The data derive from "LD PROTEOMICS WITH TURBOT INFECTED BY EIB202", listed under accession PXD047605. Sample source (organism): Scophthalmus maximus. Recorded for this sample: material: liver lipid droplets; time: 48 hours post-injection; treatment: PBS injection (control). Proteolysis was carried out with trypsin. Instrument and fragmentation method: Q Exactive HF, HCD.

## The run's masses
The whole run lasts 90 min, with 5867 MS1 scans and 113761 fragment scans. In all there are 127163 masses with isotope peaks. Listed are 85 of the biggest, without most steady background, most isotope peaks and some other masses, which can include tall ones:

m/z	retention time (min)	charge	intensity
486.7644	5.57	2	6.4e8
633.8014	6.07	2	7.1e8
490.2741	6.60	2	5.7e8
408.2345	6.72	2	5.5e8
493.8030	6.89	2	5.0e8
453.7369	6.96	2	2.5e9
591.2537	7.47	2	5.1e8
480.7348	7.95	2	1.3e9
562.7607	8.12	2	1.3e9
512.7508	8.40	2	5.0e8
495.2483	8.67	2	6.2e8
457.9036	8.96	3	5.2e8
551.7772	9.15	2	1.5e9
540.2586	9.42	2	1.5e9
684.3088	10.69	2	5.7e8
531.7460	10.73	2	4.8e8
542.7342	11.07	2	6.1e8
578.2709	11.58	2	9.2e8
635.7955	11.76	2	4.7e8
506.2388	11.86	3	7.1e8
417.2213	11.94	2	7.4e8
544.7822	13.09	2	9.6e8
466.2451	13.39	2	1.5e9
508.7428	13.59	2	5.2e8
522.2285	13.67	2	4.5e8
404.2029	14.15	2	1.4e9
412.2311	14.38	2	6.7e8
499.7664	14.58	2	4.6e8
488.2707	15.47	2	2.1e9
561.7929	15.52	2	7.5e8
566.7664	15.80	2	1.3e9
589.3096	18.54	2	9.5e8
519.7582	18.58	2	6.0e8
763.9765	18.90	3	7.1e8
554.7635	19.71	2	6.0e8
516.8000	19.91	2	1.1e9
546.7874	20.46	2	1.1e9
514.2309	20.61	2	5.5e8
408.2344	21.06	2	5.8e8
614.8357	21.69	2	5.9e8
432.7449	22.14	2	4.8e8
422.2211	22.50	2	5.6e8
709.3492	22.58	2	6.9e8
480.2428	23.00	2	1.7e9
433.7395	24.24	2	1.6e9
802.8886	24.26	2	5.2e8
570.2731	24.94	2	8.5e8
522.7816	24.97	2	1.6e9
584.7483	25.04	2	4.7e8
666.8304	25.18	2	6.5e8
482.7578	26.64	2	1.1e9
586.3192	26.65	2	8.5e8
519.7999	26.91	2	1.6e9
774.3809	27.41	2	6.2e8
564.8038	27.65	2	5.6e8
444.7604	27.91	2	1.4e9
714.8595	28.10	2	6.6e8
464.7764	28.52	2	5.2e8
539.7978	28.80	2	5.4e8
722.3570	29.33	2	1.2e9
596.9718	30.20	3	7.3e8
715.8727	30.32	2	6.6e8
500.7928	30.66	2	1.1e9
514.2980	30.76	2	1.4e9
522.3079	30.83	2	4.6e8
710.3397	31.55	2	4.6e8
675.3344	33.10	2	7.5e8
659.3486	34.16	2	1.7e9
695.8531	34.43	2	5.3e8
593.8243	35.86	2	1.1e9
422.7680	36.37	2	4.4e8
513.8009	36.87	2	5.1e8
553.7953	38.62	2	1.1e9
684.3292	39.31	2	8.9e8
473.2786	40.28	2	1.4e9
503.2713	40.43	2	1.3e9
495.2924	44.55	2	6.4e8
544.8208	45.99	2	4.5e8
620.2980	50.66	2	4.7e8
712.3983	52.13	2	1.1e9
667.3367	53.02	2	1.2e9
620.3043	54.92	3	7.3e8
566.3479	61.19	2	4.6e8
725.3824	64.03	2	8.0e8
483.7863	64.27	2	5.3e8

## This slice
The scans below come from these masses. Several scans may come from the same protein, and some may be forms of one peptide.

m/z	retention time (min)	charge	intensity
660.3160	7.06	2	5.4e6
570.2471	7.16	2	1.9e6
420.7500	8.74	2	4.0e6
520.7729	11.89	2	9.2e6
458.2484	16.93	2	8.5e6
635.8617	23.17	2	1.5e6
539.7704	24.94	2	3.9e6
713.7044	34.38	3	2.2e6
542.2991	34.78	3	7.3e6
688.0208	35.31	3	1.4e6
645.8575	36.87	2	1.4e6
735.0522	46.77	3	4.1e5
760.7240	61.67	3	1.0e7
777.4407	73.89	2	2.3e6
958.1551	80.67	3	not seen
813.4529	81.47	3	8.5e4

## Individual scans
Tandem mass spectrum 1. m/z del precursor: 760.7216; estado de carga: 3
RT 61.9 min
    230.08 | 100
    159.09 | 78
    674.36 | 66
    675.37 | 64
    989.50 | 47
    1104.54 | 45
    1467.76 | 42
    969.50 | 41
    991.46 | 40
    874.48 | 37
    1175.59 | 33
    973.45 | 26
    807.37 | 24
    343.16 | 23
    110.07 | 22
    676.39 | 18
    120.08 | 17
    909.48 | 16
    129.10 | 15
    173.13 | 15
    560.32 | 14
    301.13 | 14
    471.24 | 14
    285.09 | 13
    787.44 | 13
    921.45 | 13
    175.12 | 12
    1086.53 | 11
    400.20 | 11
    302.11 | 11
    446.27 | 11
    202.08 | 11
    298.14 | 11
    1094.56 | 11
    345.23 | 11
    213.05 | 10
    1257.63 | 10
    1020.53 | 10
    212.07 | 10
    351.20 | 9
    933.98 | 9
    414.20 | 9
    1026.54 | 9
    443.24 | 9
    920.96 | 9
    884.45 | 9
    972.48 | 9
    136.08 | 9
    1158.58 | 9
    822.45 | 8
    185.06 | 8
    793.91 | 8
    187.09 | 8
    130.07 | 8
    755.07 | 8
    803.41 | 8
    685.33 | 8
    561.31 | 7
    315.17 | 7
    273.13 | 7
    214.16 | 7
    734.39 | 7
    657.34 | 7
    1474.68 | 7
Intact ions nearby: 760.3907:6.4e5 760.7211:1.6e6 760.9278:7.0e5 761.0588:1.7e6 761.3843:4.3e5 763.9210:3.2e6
Best hit: DNIAVYHPIYGQSFPNLGFK
Estimated probability: 99%
Could also be: none found
Ions assigned:
110.07 Imm-H
120.08 Imm-F
129.10 y1-H2O
136.08 Imm-Y
202.08 a2
212.07 b2-H2O
213.05 b2-NH3
230.08 b2
315.17 a3
343.16 b3
351.20 y3
414.20 b4
471.24 internal-AVYH
561.31 y5-NH3
734.39 y13++
793.91 y14-H2O++
822.45 y7
884.45 y15++
909.48 y8
933.98 y16++
969.50 y17++
1020.53 y9-NH3
1094.56 y10
1257.63 y11
1467.76 y13
Probable second peptide in the scan: KFWETDPSIWDSINNTGLR [z=3] - y1 175.12, y3 345.23, y4 446.27, y5 560.32, y6 674.36, y7 787.44, b6 807.37, y8 874.48, y9 989.50, b9 1104.54, y10 1175.59

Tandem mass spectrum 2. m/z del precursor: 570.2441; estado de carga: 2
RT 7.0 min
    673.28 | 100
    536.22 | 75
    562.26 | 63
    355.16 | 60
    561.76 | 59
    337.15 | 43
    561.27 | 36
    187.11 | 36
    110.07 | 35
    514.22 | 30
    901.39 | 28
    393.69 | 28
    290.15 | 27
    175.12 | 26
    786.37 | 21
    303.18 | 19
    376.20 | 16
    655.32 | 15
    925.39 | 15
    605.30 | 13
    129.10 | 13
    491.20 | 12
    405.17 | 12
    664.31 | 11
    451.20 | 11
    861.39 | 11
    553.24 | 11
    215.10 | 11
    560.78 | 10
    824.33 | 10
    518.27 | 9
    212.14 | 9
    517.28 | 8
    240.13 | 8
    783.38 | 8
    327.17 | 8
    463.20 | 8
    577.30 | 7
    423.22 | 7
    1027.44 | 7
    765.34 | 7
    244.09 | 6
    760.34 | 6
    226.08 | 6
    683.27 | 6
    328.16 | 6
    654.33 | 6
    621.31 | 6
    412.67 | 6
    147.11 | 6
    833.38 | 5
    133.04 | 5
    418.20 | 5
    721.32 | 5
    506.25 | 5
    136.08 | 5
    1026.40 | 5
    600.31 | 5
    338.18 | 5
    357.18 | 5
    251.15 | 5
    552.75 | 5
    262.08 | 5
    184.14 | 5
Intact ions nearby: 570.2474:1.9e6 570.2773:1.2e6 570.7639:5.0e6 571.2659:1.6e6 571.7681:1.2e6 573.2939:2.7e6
Best hit: DVTC(+57.02)M(+15.99)VDQR
Estimated probability: 90%
Could also be: none found
Ions assigned:
133.04 Imm-C(cam)
175.12 y1
187.11 a2
215.10 b2
303.18 y2
412.67 y6++
418.20 y3
463.20 y7++
517.28 y4
600.31 y5-CH4SO
664.31 y5
760.34 y6-CH4SO
824.33 y6
861.39 y7-CH4SO
925.39 y7

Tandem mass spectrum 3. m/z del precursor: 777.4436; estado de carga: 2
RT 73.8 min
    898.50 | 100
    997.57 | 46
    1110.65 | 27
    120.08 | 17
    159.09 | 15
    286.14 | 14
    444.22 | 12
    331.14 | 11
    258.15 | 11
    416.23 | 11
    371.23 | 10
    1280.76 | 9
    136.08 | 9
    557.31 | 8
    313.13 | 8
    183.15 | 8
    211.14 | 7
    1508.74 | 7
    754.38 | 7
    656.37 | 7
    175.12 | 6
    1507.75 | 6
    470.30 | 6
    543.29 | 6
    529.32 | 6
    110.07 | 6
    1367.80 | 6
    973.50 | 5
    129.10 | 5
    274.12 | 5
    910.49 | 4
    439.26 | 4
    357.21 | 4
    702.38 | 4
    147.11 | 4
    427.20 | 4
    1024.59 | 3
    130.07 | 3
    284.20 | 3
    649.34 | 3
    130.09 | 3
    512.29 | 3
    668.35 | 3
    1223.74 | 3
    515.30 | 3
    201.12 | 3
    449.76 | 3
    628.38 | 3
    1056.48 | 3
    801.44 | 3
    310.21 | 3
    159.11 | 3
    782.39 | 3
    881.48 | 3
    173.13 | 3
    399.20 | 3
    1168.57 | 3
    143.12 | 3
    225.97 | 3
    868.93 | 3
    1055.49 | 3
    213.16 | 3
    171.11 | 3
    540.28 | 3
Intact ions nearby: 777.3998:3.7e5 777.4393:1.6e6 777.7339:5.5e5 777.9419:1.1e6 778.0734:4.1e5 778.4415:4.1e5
Best hit: WSGLIVPVGEVLER
Estimated probability: 90%
Could also be: none found
Ions assigned:
143.12 internal-GL-CO
159.09 Imm-W
171.11 internal-GL
175.12 y1
213.16 internal-IV
258.15 internal-SGL
274.12 b2
284.20 internal-GLI
286.14 internal-VGE
310.21 internal-IVP
313.13 b3-H2O
331.14 b3
371.23 internal-SGLI
416.23 a4
444.22 b4
449.76 y8++
557.31 b5
628.38 a6
656.37 b6
702.38 y6
801.44 y7
898.50 y8
997.57 y9
1110.65 y10
1223.74 y11
1280.76 y12
1367.80 y13

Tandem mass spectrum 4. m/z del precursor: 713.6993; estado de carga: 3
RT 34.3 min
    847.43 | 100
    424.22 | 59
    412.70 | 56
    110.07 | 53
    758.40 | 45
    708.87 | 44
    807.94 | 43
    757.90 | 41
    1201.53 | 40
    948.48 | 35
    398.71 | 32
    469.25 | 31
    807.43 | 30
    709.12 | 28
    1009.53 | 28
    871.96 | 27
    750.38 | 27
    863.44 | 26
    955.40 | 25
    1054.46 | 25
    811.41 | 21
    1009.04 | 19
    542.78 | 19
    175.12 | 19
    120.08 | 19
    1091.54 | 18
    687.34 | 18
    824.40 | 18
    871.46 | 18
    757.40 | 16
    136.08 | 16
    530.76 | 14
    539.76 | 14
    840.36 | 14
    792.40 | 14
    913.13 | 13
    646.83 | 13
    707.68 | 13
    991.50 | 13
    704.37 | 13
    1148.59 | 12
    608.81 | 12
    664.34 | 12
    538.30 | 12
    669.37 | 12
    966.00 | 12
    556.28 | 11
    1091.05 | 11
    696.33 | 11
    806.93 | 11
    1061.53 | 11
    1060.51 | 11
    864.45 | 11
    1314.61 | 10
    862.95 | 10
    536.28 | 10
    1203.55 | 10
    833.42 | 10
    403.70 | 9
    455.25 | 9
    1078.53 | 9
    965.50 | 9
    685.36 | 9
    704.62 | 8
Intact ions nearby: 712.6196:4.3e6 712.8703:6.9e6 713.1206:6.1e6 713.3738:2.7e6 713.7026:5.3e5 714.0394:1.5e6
Best hit: ALDHVQQAQSLTPPDYSLR
Estimated probability: 99%
Could also be: none found
Ions assigned:
110.07 Imm-H
136.08 Imm-Y
175.12 y1
424.22 y7++
530.76 b10-H2O++
536.28 b5
538.30 y4
539.76 b10++
646.83 b12++
664.34 b6
750.38 y6
792.40 b7
847.43 y7
863.44 b8
948.48 y8
991.50 b9
1060.51 b10-H2O
1078.53 b10
1148.59 y10

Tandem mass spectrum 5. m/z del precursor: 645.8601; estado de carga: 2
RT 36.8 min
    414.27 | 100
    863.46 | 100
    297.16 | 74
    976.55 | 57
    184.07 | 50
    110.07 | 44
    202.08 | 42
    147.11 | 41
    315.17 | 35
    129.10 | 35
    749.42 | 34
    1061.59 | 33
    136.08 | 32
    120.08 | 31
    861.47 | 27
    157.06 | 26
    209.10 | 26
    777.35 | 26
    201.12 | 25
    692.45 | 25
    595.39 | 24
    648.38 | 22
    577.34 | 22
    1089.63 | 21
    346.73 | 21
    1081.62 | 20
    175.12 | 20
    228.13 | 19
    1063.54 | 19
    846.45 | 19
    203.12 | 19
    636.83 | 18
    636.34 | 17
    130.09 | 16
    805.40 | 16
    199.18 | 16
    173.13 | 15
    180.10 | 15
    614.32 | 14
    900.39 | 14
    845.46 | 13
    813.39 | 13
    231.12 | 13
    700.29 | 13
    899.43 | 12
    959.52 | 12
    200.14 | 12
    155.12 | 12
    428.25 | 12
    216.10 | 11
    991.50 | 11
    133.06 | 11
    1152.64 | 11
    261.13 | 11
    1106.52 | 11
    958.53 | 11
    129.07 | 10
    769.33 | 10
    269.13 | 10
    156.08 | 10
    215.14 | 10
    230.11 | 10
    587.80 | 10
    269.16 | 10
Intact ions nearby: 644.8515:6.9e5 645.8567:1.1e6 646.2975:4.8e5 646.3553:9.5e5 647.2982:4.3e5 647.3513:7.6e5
Best hit: unidentified

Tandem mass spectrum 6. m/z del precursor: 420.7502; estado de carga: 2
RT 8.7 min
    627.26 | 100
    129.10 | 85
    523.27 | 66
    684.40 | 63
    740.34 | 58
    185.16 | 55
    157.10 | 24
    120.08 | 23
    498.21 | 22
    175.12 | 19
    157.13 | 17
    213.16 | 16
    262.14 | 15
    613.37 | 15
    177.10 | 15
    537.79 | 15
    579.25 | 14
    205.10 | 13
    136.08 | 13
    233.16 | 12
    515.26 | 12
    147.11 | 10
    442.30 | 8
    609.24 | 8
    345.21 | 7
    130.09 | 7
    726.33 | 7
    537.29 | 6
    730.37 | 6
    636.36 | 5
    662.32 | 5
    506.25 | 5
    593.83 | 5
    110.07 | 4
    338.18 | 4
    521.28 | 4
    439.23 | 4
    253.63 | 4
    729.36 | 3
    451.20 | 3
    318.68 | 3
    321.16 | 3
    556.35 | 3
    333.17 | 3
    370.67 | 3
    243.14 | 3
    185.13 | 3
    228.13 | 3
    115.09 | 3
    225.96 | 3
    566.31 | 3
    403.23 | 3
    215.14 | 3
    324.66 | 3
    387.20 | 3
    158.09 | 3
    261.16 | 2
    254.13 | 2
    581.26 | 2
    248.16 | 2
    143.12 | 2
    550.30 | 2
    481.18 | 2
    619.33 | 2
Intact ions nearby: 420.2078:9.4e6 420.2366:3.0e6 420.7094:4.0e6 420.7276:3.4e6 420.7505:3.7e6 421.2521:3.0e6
Best hit: GVAGNPVVK
Estimated probability: 99%
Could also be: none found
Ions assigned:
129.10 a2
130.09 y1-NH3
147.11 y1
157.10 b2
228.13 b3
442.30 y4
556.35 y5
613.37 y6
684.40 y7

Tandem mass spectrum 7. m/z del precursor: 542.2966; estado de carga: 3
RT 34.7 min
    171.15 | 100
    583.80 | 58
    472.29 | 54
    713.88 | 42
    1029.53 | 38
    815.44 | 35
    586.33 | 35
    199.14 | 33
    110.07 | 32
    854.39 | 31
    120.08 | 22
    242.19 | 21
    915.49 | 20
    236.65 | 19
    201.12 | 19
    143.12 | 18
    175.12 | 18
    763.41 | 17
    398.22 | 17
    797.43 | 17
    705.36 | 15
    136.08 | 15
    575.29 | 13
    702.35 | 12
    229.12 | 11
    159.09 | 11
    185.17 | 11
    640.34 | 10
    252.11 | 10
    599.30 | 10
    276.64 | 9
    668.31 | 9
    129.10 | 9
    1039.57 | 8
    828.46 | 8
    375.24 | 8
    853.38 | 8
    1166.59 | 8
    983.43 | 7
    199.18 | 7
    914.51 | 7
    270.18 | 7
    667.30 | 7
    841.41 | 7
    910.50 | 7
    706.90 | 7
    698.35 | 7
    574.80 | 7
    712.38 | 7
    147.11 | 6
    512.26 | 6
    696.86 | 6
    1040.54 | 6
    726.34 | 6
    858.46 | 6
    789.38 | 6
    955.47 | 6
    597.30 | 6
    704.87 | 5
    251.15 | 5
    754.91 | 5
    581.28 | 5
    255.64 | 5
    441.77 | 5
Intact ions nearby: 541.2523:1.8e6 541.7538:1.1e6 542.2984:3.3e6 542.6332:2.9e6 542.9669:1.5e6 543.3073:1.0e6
Best hit: VVFLHNSLENPSIR
Estimated probability: 99%
Could also be: none found
Ions assigned:
110.07 Imm-H
120.08 Imm-F
171.15 a2
175.12 y1
199.14 b2
201.12 internal-SL
236.65 y4++
251.15 internal-LH
252.11 internal-HN
375.24 y3
398.22 internal-FLH
472.29 y4
512.26 internal-FLHN
574.80 y10-H2O++
575.29 y10-NH3++
583.80 y10++
586.33 y5
640.34 y11++
698.35 y6-NH3
704.87 y12-H2O++
705.36 y12-NH3++
713.88 y12++
763.41 y13++
797.43 b7
828.46 y7
915.49 y8
1029.53 y9
1039.57 b9
1166.59 y10

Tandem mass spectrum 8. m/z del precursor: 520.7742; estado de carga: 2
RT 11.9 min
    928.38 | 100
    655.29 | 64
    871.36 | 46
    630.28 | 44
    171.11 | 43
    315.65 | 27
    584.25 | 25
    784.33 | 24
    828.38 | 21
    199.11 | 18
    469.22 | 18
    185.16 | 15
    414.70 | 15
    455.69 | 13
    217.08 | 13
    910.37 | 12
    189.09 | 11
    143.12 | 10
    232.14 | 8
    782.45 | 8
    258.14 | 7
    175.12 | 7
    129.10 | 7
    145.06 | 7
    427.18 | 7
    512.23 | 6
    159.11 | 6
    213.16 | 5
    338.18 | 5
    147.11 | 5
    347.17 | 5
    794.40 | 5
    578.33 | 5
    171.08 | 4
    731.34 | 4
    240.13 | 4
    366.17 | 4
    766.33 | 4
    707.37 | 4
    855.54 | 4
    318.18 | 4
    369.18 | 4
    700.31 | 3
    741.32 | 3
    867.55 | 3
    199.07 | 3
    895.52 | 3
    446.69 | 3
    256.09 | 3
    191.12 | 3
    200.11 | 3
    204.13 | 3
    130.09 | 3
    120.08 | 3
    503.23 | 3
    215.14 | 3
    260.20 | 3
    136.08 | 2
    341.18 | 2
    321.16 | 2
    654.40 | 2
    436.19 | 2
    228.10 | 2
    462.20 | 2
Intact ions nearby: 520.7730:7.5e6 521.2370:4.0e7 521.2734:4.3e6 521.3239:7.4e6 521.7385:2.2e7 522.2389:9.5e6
Best hit: LVPTPADN(+0.98)GR
Estimated probability: 99%
Could also be: none found
Ions assigned:
175.12 y1
185.16 a2
213.16 b2
232.14 y2
315.65 y6++
347.17 y3
366.17 y7++
414.70 y8++
630.28 y6
731.34 y7
828.38 y8

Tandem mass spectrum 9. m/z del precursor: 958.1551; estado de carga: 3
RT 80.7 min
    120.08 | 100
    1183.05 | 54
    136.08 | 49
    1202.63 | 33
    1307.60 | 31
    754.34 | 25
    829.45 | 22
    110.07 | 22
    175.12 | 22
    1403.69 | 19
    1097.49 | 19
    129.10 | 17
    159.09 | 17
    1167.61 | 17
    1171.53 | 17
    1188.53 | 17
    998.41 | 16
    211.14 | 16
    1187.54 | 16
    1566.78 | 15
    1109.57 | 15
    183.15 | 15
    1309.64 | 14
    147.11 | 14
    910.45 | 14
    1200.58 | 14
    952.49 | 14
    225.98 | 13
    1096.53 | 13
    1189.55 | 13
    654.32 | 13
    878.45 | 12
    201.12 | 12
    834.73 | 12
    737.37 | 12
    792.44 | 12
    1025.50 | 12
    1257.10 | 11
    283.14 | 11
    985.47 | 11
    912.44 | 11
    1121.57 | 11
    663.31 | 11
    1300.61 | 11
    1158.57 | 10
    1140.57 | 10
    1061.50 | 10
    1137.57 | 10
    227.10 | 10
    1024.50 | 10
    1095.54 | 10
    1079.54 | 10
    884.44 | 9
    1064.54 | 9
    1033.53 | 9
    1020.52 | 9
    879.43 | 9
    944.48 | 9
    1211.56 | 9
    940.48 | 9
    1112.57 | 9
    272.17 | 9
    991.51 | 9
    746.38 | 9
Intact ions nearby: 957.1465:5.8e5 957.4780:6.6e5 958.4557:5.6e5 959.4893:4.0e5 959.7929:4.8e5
Best hit: none found

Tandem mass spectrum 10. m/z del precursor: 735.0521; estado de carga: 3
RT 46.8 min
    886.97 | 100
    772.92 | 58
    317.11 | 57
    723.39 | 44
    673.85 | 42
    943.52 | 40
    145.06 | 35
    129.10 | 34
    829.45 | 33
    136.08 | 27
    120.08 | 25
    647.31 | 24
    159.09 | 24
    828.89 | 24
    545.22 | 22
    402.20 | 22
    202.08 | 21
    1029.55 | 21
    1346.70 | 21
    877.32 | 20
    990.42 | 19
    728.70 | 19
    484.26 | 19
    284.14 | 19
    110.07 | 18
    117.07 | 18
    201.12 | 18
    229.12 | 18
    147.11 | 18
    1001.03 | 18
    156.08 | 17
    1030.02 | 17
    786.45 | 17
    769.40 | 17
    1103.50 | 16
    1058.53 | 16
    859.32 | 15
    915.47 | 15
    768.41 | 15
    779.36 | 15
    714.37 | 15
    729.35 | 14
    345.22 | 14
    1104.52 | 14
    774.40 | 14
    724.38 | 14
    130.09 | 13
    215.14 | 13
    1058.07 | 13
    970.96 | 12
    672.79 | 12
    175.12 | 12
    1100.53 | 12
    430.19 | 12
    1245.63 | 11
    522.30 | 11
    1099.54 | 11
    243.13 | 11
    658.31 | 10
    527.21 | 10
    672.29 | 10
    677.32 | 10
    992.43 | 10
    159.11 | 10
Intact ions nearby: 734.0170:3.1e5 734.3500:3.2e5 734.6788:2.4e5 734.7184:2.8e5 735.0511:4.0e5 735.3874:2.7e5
Best hit: SGGDIDIVVTSDKELNVDAVR with an M+1 precursor
Estimated probability: 99%
Could also be: none found
Ions assigned:
117.07 a2
145.06 b2
175.12 y1
201.12 internal-VT
202.08 b3
215.14 internal-EL-CO
229.12 internal-DI
243.13 internal-EL
317.11 b4
345.22 y3
402.20 a5
430.19 b5
522.30 y9++
527.21 b6-H2O
545.22 b6
658.31 b7
673.85 y12++
714.37 y13-H2O++
723.39 y13++
728.70 parent-H2O+++
772.92 y14++
786.45 y7
829.45 y15++
886.97 y16++
915.47 y8
943.52 y17++
1001.03 y18++
1029.55 y19++
1058.07 y20++
1245.63 y11
1346.70 y12

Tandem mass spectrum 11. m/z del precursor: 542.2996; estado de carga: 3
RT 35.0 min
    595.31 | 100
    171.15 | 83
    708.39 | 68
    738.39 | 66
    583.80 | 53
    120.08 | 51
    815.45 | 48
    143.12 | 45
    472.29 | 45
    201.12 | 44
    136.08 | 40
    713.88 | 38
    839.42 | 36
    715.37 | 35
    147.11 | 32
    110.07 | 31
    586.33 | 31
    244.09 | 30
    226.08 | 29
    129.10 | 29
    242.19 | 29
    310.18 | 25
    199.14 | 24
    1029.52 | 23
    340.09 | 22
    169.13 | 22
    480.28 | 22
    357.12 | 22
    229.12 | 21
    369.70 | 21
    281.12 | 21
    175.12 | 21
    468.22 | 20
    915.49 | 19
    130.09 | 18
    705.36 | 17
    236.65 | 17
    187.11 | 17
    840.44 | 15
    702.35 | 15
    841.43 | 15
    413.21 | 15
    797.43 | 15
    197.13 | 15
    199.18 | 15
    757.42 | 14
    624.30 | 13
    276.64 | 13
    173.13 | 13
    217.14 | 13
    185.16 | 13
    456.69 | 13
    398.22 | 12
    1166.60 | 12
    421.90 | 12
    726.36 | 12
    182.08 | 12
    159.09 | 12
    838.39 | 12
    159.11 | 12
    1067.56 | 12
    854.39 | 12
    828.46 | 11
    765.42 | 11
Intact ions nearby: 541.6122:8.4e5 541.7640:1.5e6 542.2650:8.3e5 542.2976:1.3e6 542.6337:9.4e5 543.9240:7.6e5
The same precursor as scan 7 and at about the same time. Recurring here: that scan's y4++, y5, y7, y8, y9, y10, y10++ and y12++.
Best hit: VVFLHNSLENPSIR
Estimated probability: 99%
Could also be: none found
Ions assigned:
110.07 Imm-H
120.08 Imm-F
171.15 a2
175.12 y1
199.14 b2
236.65 y4++
398.22 internal-FLH
472.29 y4
583.80 y10++
586.33 y5
705.36 y12-NH3++
713.88 y12++
715.37 y6
797.43 b7
828.46 y7
915.49 y8
1029.52 y9
1166.60 y10

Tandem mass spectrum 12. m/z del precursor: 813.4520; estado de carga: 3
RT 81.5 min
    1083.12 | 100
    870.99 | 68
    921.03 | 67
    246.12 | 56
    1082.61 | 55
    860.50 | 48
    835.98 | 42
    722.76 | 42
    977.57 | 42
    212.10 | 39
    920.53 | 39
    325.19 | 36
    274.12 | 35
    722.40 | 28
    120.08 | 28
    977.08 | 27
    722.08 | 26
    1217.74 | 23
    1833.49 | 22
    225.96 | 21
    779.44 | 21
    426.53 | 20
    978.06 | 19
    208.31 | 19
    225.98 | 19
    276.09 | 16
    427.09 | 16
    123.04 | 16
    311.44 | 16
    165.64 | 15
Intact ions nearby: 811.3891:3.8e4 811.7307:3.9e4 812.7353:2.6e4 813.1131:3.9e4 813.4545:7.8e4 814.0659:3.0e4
Best hit: unknown

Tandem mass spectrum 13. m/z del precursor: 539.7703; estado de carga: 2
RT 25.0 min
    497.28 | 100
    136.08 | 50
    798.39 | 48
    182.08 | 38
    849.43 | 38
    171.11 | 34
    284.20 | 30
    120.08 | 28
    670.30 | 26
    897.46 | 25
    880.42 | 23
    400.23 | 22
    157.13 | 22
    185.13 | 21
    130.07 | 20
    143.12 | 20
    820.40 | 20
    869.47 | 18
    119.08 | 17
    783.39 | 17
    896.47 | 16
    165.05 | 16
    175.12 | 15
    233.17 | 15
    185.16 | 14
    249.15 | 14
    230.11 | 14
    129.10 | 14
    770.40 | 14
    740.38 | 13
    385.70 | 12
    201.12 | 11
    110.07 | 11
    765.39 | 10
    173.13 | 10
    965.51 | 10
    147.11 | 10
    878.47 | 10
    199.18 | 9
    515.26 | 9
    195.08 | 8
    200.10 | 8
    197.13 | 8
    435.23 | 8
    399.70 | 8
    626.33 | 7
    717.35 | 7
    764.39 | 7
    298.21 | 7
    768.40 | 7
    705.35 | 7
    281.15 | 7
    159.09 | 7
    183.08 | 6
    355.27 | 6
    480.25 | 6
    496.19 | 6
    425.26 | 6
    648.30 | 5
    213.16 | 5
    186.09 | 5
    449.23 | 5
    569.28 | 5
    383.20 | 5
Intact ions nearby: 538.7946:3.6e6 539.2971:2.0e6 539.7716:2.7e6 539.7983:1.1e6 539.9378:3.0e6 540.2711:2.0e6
Best hit: TQERPWVY
Estimated probability: 90%
Could also be: none found
Ions assigned:
136.08 Imm-Y
159.09 Imm-W
182.08 y1
230.11 b2
281.15 y2
383.20 internal-ERP
399.70 b6++
449.23 b7++
515.26 b4
569.28 internal-ERPW
770.40 a6
798.39 b6
849.43 y6
869.47 a7
897.46 b7

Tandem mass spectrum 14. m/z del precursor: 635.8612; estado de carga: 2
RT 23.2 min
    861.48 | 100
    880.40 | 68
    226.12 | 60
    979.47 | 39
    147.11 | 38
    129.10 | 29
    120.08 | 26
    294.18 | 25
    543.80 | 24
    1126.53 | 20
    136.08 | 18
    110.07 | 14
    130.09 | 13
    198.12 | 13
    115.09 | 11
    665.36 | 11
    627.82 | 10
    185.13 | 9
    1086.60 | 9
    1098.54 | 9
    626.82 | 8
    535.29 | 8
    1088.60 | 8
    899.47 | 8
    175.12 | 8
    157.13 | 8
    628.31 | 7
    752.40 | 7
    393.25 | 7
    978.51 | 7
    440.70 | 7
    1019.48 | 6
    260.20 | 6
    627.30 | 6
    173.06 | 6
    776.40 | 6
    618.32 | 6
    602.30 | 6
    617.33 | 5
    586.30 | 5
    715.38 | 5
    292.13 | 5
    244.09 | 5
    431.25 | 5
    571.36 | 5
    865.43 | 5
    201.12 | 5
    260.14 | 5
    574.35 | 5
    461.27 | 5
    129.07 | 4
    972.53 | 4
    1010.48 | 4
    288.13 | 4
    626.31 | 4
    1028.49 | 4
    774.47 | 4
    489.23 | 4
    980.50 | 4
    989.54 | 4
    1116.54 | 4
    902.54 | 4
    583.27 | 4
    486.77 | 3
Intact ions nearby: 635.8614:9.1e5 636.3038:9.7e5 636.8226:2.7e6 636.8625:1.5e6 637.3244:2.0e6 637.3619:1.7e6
Best hit: IAPQPVGYAAGVK
Estimated probability: 80%
Could also be: none found
Ions assigned:
129.10 y1-H2O
130.09 y1-NH3
136.08 Imm-Y
147.11 y1
157.13 a2
185.13 b2
292.13 internal-GYA
431.25 y9++
535.29 y11-NH3++
543.80 y11++
665.36 y7
861.48 y9
989.54 y10
1086.60 y11

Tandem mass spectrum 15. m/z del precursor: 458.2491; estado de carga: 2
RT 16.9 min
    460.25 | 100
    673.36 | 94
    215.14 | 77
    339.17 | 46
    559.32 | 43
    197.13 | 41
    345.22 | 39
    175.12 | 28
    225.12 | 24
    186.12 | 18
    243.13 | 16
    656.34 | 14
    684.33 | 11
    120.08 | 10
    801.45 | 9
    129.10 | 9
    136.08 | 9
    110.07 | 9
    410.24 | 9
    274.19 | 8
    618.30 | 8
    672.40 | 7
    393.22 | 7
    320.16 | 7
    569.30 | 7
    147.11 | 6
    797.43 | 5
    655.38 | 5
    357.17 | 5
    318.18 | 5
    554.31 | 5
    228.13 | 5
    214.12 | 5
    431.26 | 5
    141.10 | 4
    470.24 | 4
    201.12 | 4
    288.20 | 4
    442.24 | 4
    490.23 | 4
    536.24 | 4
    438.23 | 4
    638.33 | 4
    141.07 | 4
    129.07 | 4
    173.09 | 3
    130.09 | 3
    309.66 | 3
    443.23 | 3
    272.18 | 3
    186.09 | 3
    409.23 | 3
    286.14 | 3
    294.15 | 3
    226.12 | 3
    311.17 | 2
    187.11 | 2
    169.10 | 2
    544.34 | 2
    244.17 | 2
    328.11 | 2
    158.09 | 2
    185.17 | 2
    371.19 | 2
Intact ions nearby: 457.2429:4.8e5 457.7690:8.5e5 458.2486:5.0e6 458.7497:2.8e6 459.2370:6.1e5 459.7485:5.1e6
Best hit: ELNVDAVR
Estimated probability: 99%
Could also be: none found
Ions assigned:
158.09 y1-NH3
175.12 y1
186.12 internal-NV-CO
214.12 internal-NV
215.14 a2
225.12 b2-H2O
228.13 internal-LN
243.13 b2
274.19 y2
286.14 internal-VDA
339.17 b3-H2O
345.22 y3
357.17 b3
438.23 b4-H2O
442.24 y4-H2O
460.25 y4
559.32 y5
656.34 y6-NH3
673.36 y6

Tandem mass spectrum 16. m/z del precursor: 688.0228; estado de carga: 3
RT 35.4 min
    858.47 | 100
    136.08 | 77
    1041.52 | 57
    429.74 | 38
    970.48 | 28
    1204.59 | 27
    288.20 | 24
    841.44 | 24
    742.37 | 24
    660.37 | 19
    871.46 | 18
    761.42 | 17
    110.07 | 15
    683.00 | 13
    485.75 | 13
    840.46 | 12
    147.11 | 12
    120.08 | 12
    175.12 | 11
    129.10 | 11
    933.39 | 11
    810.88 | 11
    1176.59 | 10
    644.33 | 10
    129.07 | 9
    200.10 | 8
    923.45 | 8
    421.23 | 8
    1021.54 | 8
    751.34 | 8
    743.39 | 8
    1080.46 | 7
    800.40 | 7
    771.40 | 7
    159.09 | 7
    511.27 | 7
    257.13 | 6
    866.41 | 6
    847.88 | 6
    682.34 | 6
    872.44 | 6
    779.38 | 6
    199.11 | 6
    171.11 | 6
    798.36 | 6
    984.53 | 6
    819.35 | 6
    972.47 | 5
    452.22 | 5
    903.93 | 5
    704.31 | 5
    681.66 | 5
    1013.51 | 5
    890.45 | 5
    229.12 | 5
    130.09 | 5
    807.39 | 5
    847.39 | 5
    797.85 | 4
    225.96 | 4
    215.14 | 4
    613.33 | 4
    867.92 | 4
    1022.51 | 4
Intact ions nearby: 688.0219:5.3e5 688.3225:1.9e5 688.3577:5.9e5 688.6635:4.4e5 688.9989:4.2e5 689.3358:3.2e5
Best hit: VRVEEEVEAYPTGTVDLR
Estimated probability: 99%
Could also be: none found
Ions assigned:
120.08 b2-NH3++
136.08 Imm-Y
171.11 internal-PT-CO
175.12 y1
199.11 internal-PT
229.12 internal-VE
288.20 y2
421.23 b7++
429.74 y8++
485.75 b8++
511.27 y9++
613.33 b5
660.37 y6
682.34 parent-NH3+++
742.37 b6
761.42 y7
840.46 y8-H2O
841.44 b7
858.47 y8
903.93 y16++
970.48 b8
1021.54 y9
1041.52 b9
1176.59 a10
1204.59 b10

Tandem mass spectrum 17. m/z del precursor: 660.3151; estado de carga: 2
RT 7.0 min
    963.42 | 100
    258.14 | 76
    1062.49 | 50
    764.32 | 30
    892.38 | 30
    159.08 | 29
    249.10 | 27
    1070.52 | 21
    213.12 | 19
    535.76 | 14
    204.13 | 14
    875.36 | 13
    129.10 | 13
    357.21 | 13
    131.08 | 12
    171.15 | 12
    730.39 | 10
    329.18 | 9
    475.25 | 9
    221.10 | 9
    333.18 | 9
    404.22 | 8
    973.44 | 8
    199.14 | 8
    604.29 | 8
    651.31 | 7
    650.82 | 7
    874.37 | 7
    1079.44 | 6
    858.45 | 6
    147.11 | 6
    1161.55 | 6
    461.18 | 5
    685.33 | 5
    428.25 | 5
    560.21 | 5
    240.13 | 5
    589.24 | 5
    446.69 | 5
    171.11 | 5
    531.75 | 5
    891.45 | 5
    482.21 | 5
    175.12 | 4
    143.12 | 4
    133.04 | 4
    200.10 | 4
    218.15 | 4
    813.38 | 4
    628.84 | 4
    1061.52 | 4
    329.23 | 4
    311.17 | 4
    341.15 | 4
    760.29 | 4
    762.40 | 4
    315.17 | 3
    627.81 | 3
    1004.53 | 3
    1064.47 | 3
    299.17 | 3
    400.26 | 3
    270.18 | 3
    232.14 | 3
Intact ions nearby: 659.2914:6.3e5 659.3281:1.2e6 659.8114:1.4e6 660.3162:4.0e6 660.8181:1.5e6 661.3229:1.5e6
Best hit: SAVVAQC(+57.02)EAAEGK
Estimated probability: 99%
Could also be: none found
Ions assigned:
129.10 y1-H2O
131.08 a2
133.04 Imm-C(cam)
143.12 internal-AV-CO
147.11 y1
159.08 b2
171.11 internal-AV
171.15 internal-VV-CO
199.14 internal-VV
200.10 internal-AQ
204.13 y2
240.13 b3-H2O
258.14 b3
270.18 internal-AVV
299.17 internal-VAQ
315.17 y3-H2O
333.18 y3
357.21 b4
400.26 a5
404.22 y4
428.25 b5
475.25 y5
482.21 y9++
531.75 y10++
604.29 y6
651.31 parent-H2O++
764.32 y7
874.37 y8-H2O
875.36 y8-NH3
892.38 y8
963.42 y9
1062.49 y10
1161.55 y11

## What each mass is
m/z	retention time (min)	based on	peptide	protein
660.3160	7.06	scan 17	SAVVAQC(+57.02)EAAEGK	pvrl2l
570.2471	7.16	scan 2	DVTC(+57.02)M(+15.99)VDQR	pvrl2l
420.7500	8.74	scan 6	GVAGNPVVK	PRRC1
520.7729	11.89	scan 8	LVPTPADN(+0.98)GR	pvrl2l
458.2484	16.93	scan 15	ELNVDAVR	PRRC1
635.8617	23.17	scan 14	IAPQPVGYAAGVK (uncertain)	PRRC1, if the peptide is right
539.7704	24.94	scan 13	TQERPWVY	pvrl2l
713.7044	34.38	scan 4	ALDHVQQAQSLTPPDYSLR	PRRC1
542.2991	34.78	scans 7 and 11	VVFLHNSLENPSIR	pvrl2l
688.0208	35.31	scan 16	VRVEEEVEAYPTGTVDLR	pvrl2l
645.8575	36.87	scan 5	no label	-
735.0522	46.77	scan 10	SGGDIDIVVTSDKELNVDAVR with an M+1 precursor	PRRC1
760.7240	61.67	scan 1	DNIAVYHPIYGQSFPNLGFK	a variant or close relative of pvrl2l
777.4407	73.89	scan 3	WSGLIVPVGEVLER	PRRC1
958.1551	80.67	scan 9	no label	-
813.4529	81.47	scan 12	no label	-

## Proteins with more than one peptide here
- Scans 1, 2, 7, 8, 11, 13, 16 and 17: 7 peptides of Nectin cell adhesion molecule 3 (pvrl2l, A0A8D3B5M1) or of its close relatives.
- Scans 3, 4, 6, 10 and 15: 5 peptides of Proline rich coiled-coil 1 (PRRC1, A0A8D3A4U9). These scans cover residues 173-181, 208-228 and 324-356 of its 399 residues. Scan 14 may belong here too.